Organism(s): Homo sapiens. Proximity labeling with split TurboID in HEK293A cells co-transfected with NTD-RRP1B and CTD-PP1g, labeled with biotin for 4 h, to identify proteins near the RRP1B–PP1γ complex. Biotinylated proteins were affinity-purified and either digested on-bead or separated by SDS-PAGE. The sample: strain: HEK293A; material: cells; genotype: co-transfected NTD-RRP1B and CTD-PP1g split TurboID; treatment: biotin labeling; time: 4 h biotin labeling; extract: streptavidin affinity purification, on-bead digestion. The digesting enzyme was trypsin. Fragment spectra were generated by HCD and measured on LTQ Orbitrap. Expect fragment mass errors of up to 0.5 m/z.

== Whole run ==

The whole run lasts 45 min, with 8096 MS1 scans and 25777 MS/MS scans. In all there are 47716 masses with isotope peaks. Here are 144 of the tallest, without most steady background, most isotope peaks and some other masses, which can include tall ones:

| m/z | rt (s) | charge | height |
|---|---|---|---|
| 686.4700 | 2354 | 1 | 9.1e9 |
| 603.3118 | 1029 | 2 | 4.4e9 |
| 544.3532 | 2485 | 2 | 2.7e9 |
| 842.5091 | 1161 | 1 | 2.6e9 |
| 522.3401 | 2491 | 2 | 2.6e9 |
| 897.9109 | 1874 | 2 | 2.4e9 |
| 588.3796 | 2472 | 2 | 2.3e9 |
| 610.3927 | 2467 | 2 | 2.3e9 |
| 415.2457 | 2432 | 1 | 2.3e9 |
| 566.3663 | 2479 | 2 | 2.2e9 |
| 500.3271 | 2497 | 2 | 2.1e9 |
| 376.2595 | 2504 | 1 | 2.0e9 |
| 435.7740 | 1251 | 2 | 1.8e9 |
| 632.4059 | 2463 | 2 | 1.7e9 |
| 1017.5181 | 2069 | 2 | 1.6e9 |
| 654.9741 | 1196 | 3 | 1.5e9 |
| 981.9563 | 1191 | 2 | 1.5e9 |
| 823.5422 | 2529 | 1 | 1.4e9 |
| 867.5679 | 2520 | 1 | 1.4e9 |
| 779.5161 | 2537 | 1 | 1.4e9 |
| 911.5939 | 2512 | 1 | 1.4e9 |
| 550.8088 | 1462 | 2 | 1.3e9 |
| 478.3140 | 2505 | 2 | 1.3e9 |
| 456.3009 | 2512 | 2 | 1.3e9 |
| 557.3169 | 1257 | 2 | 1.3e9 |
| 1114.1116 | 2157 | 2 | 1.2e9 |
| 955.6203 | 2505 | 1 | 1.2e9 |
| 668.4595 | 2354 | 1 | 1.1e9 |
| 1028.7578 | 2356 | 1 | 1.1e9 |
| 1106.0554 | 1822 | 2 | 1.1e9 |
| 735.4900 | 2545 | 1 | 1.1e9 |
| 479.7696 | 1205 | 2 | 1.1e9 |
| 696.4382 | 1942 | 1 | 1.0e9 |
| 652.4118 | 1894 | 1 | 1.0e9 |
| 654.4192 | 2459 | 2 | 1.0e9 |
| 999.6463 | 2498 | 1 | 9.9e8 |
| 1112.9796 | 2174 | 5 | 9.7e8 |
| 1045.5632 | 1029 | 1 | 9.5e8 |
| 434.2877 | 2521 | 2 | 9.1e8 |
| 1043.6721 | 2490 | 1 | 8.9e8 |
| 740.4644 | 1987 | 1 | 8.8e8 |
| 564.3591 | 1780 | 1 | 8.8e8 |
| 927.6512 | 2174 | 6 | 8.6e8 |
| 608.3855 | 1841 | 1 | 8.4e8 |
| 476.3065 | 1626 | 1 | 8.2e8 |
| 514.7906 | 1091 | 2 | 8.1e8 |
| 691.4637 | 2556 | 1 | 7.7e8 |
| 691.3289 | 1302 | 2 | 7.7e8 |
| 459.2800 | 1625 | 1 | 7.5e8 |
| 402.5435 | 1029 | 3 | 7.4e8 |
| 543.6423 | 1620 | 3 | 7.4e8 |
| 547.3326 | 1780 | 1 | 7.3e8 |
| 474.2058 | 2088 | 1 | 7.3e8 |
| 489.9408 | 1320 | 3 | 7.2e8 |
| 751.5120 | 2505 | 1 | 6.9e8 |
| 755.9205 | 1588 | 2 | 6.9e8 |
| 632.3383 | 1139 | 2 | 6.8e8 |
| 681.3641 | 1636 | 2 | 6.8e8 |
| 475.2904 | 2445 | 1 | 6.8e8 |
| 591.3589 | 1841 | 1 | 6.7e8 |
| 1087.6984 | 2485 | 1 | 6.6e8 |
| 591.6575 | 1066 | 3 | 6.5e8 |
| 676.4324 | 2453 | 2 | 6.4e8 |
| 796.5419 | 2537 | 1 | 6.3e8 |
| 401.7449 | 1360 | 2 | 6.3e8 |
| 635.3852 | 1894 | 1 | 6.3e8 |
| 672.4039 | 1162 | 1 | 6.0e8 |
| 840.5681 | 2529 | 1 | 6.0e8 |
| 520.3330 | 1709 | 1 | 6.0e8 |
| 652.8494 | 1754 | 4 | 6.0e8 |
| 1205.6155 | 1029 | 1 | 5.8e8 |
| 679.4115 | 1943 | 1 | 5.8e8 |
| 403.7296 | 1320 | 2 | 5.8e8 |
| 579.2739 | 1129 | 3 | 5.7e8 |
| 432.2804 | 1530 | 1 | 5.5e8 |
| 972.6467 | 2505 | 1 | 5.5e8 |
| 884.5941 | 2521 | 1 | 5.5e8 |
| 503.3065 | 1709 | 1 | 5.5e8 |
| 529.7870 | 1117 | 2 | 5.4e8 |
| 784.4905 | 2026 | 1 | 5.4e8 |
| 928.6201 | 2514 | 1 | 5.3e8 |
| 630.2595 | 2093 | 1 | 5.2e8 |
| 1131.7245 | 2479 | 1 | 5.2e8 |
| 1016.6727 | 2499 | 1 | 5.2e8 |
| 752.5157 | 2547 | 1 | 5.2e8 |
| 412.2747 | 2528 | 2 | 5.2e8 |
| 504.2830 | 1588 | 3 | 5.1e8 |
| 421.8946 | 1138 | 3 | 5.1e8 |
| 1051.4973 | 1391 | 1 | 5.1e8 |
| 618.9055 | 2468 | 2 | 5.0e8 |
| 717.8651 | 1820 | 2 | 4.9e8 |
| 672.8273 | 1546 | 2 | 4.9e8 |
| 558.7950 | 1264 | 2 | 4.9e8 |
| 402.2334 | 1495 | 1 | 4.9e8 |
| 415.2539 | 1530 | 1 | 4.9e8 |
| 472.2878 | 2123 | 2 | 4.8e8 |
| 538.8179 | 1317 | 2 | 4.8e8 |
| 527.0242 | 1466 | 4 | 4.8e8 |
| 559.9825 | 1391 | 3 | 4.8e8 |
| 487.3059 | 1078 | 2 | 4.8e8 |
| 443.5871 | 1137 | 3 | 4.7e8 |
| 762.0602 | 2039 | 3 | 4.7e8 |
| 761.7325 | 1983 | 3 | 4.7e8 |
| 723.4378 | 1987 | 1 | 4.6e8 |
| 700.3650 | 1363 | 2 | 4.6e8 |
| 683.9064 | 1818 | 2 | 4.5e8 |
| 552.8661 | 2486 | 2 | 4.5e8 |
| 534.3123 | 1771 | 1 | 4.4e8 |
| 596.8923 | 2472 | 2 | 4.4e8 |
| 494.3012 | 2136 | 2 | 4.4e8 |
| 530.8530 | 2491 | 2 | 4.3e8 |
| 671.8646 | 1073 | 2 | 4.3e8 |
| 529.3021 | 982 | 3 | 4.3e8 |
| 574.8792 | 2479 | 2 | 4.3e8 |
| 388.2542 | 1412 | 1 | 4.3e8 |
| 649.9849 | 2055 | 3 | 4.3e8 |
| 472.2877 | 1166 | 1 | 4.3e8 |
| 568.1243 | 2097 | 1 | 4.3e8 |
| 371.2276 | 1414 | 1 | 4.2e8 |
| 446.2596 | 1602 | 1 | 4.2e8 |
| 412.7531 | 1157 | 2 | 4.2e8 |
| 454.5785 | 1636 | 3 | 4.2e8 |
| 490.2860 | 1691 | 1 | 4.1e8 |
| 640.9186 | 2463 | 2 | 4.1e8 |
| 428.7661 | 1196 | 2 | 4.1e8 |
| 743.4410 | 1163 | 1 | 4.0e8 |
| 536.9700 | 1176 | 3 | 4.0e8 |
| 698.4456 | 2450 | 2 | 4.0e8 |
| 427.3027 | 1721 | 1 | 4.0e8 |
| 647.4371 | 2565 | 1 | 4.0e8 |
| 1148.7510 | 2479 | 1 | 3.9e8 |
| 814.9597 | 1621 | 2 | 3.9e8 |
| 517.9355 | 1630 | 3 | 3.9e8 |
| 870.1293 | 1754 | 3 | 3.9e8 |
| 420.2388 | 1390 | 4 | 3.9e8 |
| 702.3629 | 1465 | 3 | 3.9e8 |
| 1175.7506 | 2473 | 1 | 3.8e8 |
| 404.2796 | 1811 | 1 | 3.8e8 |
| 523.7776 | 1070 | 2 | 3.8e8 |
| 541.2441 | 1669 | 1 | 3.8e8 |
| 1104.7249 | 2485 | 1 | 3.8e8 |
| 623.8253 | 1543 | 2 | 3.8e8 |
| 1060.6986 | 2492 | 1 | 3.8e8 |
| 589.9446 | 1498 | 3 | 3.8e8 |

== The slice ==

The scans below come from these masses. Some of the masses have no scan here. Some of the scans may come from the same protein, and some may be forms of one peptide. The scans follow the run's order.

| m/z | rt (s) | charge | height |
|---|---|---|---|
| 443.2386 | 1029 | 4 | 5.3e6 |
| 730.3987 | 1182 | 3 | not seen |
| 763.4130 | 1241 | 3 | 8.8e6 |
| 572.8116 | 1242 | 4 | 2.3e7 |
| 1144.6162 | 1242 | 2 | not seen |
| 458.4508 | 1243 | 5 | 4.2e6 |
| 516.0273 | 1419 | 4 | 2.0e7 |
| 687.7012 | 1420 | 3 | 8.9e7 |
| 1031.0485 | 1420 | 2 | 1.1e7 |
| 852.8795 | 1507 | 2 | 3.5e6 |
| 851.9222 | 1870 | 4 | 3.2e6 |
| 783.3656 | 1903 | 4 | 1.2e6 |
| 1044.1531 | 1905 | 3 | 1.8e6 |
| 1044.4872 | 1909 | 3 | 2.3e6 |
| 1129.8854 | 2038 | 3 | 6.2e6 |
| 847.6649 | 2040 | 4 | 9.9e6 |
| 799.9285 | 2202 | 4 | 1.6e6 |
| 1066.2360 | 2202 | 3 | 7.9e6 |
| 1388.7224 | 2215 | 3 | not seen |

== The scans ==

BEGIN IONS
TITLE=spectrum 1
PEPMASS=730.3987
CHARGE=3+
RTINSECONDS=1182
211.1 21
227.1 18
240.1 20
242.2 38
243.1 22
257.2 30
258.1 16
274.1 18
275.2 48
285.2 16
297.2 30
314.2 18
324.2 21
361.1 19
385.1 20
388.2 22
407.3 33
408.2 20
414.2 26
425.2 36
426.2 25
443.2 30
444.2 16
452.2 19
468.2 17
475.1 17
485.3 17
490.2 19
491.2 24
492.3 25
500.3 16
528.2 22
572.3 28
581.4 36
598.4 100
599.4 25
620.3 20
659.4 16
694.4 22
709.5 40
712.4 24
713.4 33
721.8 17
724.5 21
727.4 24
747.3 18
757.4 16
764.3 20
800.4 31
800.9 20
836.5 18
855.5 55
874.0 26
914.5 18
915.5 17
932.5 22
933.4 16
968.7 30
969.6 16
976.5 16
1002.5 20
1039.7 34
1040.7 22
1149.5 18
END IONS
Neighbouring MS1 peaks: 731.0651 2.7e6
Match: EGKQFSSADEAALKEPIIKK
Posterior probability: 99%
Protein: Methylcrotonoyl-CoA carboxylase beta chain, mitochondrial (MCCC2, Q9HCC0)
Fragment ions: {"257.2": "y2-H2O", "275.2": "y2", "388.2": "y3", "425.2": "b4-H2O", "443.2": "b4", "572.3": "b5-H2O", "581.4": "y5-NH3", "598.4": "y5", "599.4": "y5 M+1", "620.3": "y11²⁺", "709.5": "y6-H2O", "713.4": "y13²⁺", "724.5": "p-H2O³⁺", "727.4": "y6", "747.3": "b7-NH3", "764.3": "b7", "800.4": "y15²⁺", "855.5": "y7", "874.0": "y16²⁺", "968.7": "y8", "969.6": "y8 M+1", "1039.7": "y9", "1040.7": "y9 M+1"}

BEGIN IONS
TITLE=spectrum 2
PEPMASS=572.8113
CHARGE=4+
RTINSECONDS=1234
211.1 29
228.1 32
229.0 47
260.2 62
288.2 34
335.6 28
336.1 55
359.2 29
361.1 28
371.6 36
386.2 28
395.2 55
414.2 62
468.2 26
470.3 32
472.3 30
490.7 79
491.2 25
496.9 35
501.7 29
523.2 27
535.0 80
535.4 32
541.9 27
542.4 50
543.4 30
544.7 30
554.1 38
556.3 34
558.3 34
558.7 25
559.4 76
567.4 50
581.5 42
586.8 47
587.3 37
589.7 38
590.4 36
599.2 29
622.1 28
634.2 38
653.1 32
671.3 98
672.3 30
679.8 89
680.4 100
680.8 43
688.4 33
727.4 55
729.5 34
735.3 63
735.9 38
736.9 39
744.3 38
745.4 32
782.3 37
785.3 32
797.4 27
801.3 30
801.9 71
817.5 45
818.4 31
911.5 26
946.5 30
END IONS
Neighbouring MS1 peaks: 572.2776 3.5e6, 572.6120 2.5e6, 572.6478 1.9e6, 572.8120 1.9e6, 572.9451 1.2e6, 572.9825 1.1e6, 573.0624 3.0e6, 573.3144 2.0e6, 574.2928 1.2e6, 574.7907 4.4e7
Match: AREGKQFSSADEAALKEPIIK
Posterior probability: 99%
Protein: Methylcrotonoyl-CoA carboxylase beta chain, mitochondrial (MCCC2, Q9HCC0)
Fragment ions: {"211.1": "b2-NH3", "228.1": "b2", "260.2": "y2", "335.6": "b6²⁺", "386.2": "a4", "414.2": "b4", "470.3": "y4", "523.2": "b10-NH3²⁺ or b10-H2O²⁺", "542.4": "b5", "556.3": "y10²⁺", "599.2": "y5", "727.4": "y6", "736.9": "y14²⁺", "817.5": "b7", "911.5": "y8"}

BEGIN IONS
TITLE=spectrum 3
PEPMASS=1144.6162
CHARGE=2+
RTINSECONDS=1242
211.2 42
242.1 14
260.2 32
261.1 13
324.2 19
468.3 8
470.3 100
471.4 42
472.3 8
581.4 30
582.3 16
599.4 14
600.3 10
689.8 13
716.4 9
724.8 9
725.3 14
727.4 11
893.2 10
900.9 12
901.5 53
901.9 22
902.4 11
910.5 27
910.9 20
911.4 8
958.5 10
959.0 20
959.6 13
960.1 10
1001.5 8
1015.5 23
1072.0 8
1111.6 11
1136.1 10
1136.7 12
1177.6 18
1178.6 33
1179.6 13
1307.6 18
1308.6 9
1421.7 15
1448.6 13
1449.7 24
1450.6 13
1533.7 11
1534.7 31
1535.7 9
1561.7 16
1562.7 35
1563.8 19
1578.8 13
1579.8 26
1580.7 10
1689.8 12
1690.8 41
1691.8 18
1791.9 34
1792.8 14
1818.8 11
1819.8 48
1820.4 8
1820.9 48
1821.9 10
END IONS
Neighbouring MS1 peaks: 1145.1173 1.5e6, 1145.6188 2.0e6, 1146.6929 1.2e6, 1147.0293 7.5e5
Same neutral mass as scan 2, in a different charge state and at about the same time. Shared peaks include that scan's y2, y4, y5 and y6.
Match: AREGKQFSSADEAALKEPIIK
Posterior probability: 90%
Protein: Methylcrotonoyl-CoA carboxylase beta chain, mitochondrial (MCCC2, Q9HCC0)
Fragment ions: {"211.2": "b2-NH3", "242.1": "y2-H2O", "260.2": "y2", "470.3": "y4", "471.4": "y4 M+1", "581.4": "y5-H2O", "599.4": "y5", "724.8": "b14²⁺", "727.4": "y6", "1111.6": "y10", "1177.6": "b11", "1448.6": "b14", "1561.7": "b15", "1689.8": "b16", "1818.8": "b17"}

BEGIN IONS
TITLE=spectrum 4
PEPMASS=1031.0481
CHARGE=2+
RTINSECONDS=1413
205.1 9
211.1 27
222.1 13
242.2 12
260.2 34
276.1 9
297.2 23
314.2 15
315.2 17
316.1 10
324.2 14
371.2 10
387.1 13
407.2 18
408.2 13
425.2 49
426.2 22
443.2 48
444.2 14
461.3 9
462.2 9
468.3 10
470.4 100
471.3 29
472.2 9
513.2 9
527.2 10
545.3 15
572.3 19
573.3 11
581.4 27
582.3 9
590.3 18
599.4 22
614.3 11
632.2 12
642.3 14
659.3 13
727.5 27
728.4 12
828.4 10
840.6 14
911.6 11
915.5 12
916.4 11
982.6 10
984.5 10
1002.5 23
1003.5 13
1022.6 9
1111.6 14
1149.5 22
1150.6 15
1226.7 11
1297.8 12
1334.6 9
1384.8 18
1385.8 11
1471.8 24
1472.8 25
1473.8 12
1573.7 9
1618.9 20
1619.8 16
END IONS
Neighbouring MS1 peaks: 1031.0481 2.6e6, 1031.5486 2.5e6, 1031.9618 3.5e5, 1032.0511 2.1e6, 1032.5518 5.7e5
Against scan 1, this peptide measures about 128.09 Da lighter. Recurring here: scan 1's b4. Moved by the same mass: scan 1's y3 to 260.2 (y2 here), y5 to 470.4 (y4 here), y6 to 599.4 (y5 here), y7 to 727.5 (y6 here), y8 to 840.6 (y7 here).
Match: EGKQFSSADEAALKEPIIK
Posterior probability: 99%
Protein: Methylcrotonoyl-CoA carboxylase beta chain, mitochondrial (MCCC2, Q9HCC0)
Fragment ions: {"242.2": "y2-H2O", "260.2": "y2", "297.2": "b3-H2O", "315.2": "b3", "425.2": "b4-H2O", "443.2": "b4", "444.2": "b4 M+1", "470.4": "y4", "471.3": "y4 M+1", "572.3": "b5-H2O", "581.4": "y5-H2O", "590.3": "b5", "599.4": "y5", "659.3": "b6-H2O", "727.5": "y6", "728.4": "y6 M+1", "840.6": "y7", "911.6": "y8", "982.6": "y9", "1111.6": "y10", "1226.7": "y11", "1297.8": "y12", "1334.6": "b13", "1384.8": "y13", "1385.8": "y13 M+1", "1471.8": "y14", "1472.8": "y14 M+1", "1573.7": "b15-H2O", "1618.9": "y15", "1619.8": "y15 M+1"}

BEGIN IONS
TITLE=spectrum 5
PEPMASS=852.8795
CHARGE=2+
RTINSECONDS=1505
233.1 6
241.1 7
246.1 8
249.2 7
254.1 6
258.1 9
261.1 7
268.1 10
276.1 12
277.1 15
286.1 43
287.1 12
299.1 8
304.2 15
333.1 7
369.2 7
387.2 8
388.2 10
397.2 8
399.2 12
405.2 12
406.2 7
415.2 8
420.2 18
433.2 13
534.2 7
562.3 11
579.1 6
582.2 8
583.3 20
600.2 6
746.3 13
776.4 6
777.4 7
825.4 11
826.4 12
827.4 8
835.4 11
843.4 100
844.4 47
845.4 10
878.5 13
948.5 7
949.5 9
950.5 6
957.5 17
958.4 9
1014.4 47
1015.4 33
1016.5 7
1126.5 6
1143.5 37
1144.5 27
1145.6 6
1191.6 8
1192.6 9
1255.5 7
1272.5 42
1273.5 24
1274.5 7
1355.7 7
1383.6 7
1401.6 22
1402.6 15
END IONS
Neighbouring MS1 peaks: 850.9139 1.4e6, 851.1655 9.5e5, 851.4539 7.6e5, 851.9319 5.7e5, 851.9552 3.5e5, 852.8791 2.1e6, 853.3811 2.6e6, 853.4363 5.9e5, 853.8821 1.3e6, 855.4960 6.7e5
Match: (+27.99)-KFEEEGNPYYSSAR
Posterior probability: 90%
Protein: Methylcrotonoyl-CoA carboxylase beta chain, mitochondrial (MCCC2, Q9HCC0)
Fragment ions: {"246.1": "y2", "276.1": "a2", "286.1": "b2-H2O", "304.2": "b2", "333.1": "y3", "405.2": "a3", "415.2": "b3-H2O", "420.2": "y4", "433.2": "b3", "534.2": "a4", "562.3": "b4", "583.3": "y5", "746.3": "y6", "825.4": "y7-H2O", "826.4": "y7-NH3", "827.4": "y7-NH3 M+1", "843.4": "y7", "957.5": "y8", "958.4": "y8 M+1", "1014.4": "y9", "1015.4": "y9 M+1", "1126.5": "y10-NH3", "1143.5": "y10", "1144.5": "y10 M+1", "1255.5": "y11-NH3", "1272.5": "y11", "1273.5": "y11 M+1", "1355.7": "b11-NH3", "1383.6": "y12-H2O", "1401.6": "y12", "1402.6": "y12 M+1"}

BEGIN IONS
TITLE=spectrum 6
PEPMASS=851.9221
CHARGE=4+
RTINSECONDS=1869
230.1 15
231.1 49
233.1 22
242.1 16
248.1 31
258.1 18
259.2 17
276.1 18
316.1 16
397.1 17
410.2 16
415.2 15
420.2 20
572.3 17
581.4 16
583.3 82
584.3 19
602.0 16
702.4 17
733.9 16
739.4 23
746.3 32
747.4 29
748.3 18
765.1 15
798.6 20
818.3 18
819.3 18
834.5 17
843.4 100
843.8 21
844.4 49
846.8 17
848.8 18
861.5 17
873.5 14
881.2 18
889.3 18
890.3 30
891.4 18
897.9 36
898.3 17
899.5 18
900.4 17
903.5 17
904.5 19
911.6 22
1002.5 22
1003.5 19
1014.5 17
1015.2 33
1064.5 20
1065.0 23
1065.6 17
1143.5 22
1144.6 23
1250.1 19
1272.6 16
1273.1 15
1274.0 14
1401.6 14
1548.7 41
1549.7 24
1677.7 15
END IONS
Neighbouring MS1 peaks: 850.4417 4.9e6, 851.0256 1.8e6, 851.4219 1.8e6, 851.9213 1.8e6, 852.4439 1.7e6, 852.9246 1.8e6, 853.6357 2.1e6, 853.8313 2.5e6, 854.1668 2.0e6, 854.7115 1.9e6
Compared with scan 5, this peptide measures about 1699.91 Da heavier. Recurring here: scan 5's y4, y5, y6, y7, y9, y10, y11 and y12.
Match: QFSSADEAALKEPIIKKFEEEGNPYYSSAR
Posterior probability: 99%
Protein: Methylcrotonoyl-CoA carboxylase beta chain, mitochondrial (MCCC2, Q9HCC0)
Fragment ions: {"248.1": "a2", "258.1": "b2-H2O", "276.1": "b2", "420.2": "y4", "572.3": "y10²⁺", "583.3": "y5", "584.3": "y5 M+1", "746.3": "y6", "818.3": "b8-H2O", "843.4": "y7", "889.3": "b9-H2O", "890.3": "b9-NH3", "891.4": "b9-NH3 M+1", "1002.5": "b10-H2O or b18²⁺", "1014.5": "y9", "1015.2": "y27³⁺", "1065.0": "y18²⁺", "1143.5": "y10", "1250.1": "y21²⁺", "1272.6": "y11", "1401.6": "y12", "1548.7": "y13", "1549.7": "y13 M+1"}

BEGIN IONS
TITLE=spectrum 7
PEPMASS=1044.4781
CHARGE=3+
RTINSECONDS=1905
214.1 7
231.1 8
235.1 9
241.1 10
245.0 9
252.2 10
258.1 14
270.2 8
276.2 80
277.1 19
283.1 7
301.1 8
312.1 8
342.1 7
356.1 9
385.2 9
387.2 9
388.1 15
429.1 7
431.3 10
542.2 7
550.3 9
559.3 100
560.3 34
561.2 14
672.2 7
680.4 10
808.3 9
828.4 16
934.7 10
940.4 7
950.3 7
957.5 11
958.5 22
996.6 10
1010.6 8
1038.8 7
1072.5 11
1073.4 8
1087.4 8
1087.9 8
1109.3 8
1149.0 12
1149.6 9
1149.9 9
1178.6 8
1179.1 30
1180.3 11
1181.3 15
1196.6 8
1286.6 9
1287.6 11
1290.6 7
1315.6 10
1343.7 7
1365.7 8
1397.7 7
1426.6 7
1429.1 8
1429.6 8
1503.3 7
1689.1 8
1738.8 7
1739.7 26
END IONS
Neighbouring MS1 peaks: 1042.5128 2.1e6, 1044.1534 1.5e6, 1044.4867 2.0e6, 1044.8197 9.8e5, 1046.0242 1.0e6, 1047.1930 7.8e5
Match: KFEEEGN(+0.98)PYYSSARVWDDGIIDPADTR
Posterior probability: 40%
Alternatives: none of these 60%
Protein: Methylcrotonoyl-CoA carboxylase beta chain, mitochondrial (MCCC2, Q9HCC0), if the peptide is right
Fragment ions: {"258.1": "b2-H2O or y2-H2O", "276.2": "y2 or b2", "387.2": "b3-H2O", "388.1": "b3-NH3", "542.2": "y5-NH3", "559.3": "y5", "560.3": "y5 M+1", "940.4": "y9-NH3", "957.5": "y9", "1038.8": "p-H2O³⁺", "1072.5": "y10", "1073.4": "y10 M+1", "1087.9": "b18²⁺", "1149.0": "y20²⁺", "1290.6": "y23-H2O²⁺"}

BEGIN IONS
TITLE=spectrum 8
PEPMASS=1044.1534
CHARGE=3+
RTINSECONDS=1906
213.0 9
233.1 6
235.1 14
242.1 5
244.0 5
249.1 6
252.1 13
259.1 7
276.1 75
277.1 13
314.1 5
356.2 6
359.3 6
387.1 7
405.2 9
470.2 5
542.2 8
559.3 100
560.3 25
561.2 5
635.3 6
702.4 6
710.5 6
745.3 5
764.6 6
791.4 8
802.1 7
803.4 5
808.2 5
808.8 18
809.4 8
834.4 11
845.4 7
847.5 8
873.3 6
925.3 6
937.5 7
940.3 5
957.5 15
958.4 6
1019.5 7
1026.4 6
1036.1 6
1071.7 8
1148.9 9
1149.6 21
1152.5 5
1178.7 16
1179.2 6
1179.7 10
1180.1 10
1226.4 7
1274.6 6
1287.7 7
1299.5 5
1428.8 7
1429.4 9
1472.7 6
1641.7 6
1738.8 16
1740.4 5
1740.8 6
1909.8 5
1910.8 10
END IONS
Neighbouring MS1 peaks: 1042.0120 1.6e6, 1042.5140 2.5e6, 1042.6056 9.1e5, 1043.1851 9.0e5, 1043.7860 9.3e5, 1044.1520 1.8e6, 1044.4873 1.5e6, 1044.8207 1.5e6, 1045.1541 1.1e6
Match: KFEEEGNPYYSSARVWDDGIIDPADTR
Posterior probability: 90%
Protein: Methylcrotonoyl-CoA carboxylase beta chain, mitochondrial (MCCC2, Q9HCC0)
Fragment ions: {"276.1": "y2 or b2", "387.1": "b3-H2O", "405.2": "b3", "542.2": "y5-NH3", "559.3": "y5", "560.3": "y5 M+1", "635.3": "a5", "834.4": "b7", "937.5": "y17²⁺", "957.5": "y9", "958.4": "y9 M+1", "1148.9": "y20²⁺", "1299.5": "y23²⁺", "1472.7": "y13", "1641.7": "b14-NH3", "1740.8": "b15-NH3"}

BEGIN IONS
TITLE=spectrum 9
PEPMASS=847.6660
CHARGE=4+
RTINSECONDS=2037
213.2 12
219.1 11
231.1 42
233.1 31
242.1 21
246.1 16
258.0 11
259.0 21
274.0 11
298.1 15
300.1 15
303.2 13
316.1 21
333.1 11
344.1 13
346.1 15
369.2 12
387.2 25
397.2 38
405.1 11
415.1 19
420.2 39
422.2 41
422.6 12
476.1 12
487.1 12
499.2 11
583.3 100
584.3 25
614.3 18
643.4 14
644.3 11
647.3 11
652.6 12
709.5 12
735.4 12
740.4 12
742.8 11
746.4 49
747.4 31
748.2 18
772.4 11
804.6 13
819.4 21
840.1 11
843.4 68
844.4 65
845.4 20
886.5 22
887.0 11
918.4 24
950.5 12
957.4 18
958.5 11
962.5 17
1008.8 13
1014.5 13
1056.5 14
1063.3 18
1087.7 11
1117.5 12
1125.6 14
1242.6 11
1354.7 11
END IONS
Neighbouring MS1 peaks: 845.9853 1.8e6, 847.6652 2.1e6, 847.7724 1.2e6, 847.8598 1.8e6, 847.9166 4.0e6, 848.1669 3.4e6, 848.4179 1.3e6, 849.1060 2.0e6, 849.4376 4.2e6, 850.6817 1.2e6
Compared with scan 6, the neutral mass is about 17.02 Da lighter. Recurring here: that scan's y4, y5, y6, y7 and y9. Shifted by that mass: that scan's b2 to 259.0.
Match: (-17.03)-QFSSADEAALKEPIIKKFEEEGNPYYSSAR
Posterior probability: 99%
Protein: Methylcrotonoyl-CoA carboxylase beta chain, mitochondrial (MCCC2, Q9HCC0)
Fragment ions: {"231.1": "a2", "242.1": "b2-NH3", "246.1": "y2", "259.0": "b2", "333.1": "y3", "346.1": "b3", "405.1": "a4", "420.2": "y4", "422.2": "y7²⁺", "487.1": "b5-NH3", "583.3": "y5", "584.3": "y5 M+1", "614.3": "b17³⁺", "746.4": "y6", "819.4": "b8", "843.4": "y7", "957.4": "y8", "958.5": "y8 M+1", "1014.5": "y9", "1242.6": "b12-H2O"}

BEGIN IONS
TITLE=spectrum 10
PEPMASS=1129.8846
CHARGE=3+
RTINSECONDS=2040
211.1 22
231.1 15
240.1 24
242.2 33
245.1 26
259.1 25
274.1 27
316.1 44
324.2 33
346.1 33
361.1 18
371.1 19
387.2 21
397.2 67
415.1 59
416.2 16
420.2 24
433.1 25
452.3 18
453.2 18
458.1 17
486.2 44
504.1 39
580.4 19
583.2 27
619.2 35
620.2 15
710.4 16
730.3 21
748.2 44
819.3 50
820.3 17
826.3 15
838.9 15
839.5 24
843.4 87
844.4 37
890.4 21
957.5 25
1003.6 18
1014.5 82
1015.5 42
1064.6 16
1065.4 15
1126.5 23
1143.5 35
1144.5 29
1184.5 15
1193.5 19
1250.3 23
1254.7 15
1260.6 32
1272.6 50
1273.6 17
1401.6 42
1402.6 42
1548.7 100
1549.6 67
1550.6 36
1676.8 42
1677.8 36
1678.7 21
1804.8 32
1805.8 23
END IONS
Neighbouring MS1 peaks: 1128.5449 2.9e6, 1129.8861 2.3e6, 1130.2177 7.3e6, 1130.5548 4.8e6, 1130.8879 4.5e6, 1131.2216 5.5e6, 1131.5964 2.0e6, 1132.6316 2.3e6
Same neutral mass as scan 9, in a different charge state and at about the same time. The peaks in common include that scan's b2, b3, b8, y4, y5, y7, y8 and y9.
Match: (-17.03)-QFSSADEAALKEPIIKKFEEEGNPYYSSAR
Posterior probability: 99%
Protein: Methylcrotonoyl-CoA carboxylase beta chain, mitochondrial (MCCC2, Q9HCC0)
Fragment ions: {"211.1": "y4²⁺", "231.1": "a2", "259.1": "b2", "346.1": "b3", "420.2": "y4", "433.1": "b4", "486.2": "b5-H2O", "504.1": "b5", "583.2": "y5", "619.2": "b6", "620.2": "b6 M+1", "730.3": "b7-H2O", "748.2": "b7", "819.3": "b8", "820.3": "b8 M+1", "826.3": "y7-NH3", "838.9": "y14²⁺", "843.4": "y7", "844.4": "y7 M+1", "890.4": "b9", "957.5": "y8", "1014.5": "y9", "1015.5": "y9 M+1", "1064.6": "y18²⁺", "1126.5": "y10-NH3", "1143.5": "y10", "1144.5": "y10 M+1", "1193.5": "y20²⁺", "1260.6": "b12", "1272.6": "y11", "1273.6": "y11 M+1", "1401.6": "y12", "1548.7": "y13", "1549.6": "y13 M+1", "1676.8": "y14", "1677.8": "y14 M+1", "1804.8": "y15", "1805.8": "y15 M+1"}

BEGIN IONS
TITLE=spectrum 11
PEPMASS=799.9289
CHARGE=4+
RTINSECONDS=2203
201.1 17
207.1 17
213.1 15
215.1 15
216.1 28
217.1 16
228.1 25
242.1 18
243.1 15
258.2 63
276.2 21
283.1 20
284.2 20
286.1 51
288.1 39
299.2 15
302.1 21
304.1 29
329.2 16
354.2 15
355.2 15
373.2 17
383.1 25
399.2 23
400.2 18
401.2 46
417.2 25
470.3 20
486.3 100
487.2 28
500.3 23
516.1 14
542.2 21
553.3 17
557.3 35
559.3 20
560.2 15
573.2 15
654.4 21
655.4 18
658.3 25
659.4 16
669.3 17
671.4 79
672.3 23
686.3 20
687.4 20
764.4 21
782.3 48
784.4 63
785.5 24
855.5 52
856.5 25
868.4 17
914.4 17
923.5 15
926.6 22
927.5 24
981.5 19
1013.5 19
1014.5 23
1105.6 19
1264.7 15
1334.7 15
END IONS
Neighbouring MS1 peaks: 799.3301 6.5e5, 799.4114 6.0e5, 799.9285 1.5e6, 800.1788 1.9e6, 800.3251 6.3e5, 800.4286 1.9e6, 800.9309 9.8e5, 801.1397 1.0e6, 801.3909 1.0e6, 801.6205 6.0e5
Match: VWDDGIIDPADTRLVLGLSFSAALNAPIEK
Posterior probability: 90%
Protein: Methylcrotonoyl-CoA carboxylase beta chain, mitochondrial (MCCC2, Q9HCC0)
Fragment ions: {"258.2": "a2", "276.2": "y2", "286.1": "b2", "373.2": "a3", "383.1": "b3-H2O", "401.2": "b3", "486.3": "y4", "487.2": "y4 M+1", "516.1": "b4", "557.3": "y5", "573.2": "b5", "658.3": "a6", "671.4": "y6", "672.3": "y6 M+1", "686.3": "b6", "784.4": "y7", "785.5": "y7 M+1", "855.5": "y8", "856.5": "y8 M+1", "914.4": "b8", "926.6": "y9", "1013.5": "y10"}

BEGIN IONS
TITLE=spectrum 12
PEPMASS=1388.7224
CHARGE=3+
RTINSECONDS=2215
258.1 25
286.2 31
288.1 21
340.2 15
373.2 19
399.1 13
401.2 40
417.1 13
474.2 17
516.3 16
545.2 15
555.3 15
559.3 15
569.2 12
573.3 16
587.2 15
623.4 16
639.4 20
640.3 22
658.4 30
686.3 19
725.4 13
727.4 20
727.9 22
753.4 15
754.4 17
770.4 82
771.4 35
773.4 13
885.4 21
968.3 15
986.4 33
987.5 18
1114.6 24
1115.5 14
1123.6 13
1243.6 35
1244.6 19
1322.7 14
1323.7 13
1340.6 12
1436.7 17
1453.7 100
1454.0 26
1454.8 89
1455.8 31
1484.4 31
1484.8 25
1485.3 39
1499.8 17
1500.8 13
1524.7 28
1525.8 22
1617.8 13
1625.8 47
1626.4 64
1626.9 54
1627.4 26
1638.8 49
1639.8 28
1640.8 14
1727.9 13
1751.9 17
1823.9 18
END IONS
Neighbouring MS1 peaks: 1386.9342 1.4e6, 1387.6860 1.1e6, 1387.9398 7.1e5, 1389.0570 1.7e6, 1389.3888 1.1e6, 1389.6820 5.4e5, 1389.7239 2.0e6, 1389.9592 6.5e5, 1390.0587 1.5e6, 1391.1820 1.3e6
Compared with scan 11, the neutral mass is about 967.46 Da heavier. Recurring here: scan 11's b2, b3, b4, b5 and b6. Shifted by that mass: scan 11's y2 to 1243.6 (y10 here), y4 to 1453.7 (y12 here), y5 to 1524.7 (y13 here), y6 to 1638.8 (y14 here), y7 to 1751.9 (y15 here).
Match: VWDDGIIDPADTRLVLGLSFSAALNAPIEKTDFGIFRM
Posterior probability: 90%
Protein: Methylcrotonoyl-CoA carboxylase beta chain, mitochondrial (MCCC2, Q9HCC0)
Fragment ions: {"258.1": "a2", "286.2": "b2", "288.1": "y2-H2O", "373.2": "a3", "401.2": "b3", "516.3": "b4", "545.2": "a5", "555.3": "b5-H2O", "573.3": "b5", "623.4": "y5", "686.3": "b6", "727.4": "y12²⁺", "753.4": "y6-NH3", "770.4": "y6", "771.4": "y6 M+1", "885.4": "y7", "986.4": "y8", "987.5": "y8 M+1", "1114.6": "y9", "1115.5": "y9 M+1", "1243.6": "y10", "1244.6": "y10 M+1", "1436.7": "b13-H2O or y12-NH3", "1453.7": "y12", "1484.4": "y27²⁺", "1524.7": "y13", "1625.8": "y30²⁺", "1638.8": "y14", "1639.8": "y14 M+1", "1751.9": "y15"}

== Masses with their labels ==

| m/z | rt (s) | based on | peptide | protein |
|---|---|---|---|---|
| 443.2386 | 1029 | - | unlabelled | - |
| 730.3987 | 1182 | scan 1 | EGKQFSSADEAALKEPIIKK | MCCC2 |
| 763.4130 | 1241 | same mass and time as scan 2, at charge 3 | AREGKQFSSADEAALKEPIIK | MCCC2 |
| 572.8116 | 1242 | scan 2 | AREGKQFSSADEAALKEPIIK | MCCC2 |
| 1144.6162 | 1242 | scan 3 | AREGKQFSSADEAALKEPIIK | MCCC2 |
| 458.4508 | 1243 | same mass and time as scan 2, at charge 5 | AREGKQFSSADEAALKEPIIK | MCCC2 |
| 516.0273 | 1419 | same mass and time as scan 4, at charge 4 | EGKQFSSADEAALKEPIIK | MCCC2 |
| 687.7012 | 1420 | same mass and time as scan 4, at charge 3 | EGKQFSSADEAALKEPIIK | MCCC2 |
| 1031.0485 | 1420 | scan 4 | EGKQFSSADEAALKEPIIK | MCCC2 |
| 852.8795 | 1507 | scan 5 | (+27.99)-KFEEEGNPYYSSAR | MCCC2 |
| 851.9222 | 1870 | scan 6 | QFSSADEAALKEPIIKKFEEEGNPYYSSAR | MCCC2 |
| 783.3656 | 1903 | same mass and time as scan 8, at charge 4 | KFEEEGNPYYSSARVWDDGIIDPADTR | MCCC2 |
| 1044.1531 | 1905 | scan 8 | KFEEEGNPYYSSARVWDDGIIDPADTR | MCCC2 |
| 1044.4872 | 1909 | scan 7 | KFEEEGN(+0.98)PYYSSARVWDDGIIDPADTR (only a guess) | MCCC2, if the peptide is right |
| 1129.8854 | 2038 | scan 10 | (-17.03)-QFSSADEAALKEPIIKKFEEEGNPYYSSAR | MCCC2 |
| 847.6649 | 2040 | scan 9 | (-17.03)-QFSSADEAALKEPIIKKFEEEGNPYYSSAR | MCCC2 |
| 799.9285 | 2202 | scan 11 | VWDDGIIDPADTRLVLGLSFSAALNAPIEK | MCCC2 |
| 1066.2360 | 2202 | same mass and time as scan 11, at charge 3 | VWDDGIIDPADTRLVLGLSFSAALNAPIEK | MCCC2 |
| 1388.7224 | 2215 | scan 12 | VWDDGIIDPADTRLVLGLSFSAALNAPIEKTDFGIFRM | MCCC2 |

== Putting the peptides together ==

- Scans 1, 2, 3, 4, 5, 6, 8, 9, 10, 11 and 12: 8 peptides of Methylcrotonoyl-CoA carboxylase beta chain, mitochondrial (MCCC2, Q9HCC0). These scans cover residues 491-563 of its 563 residues. Scan 7 may belong here too.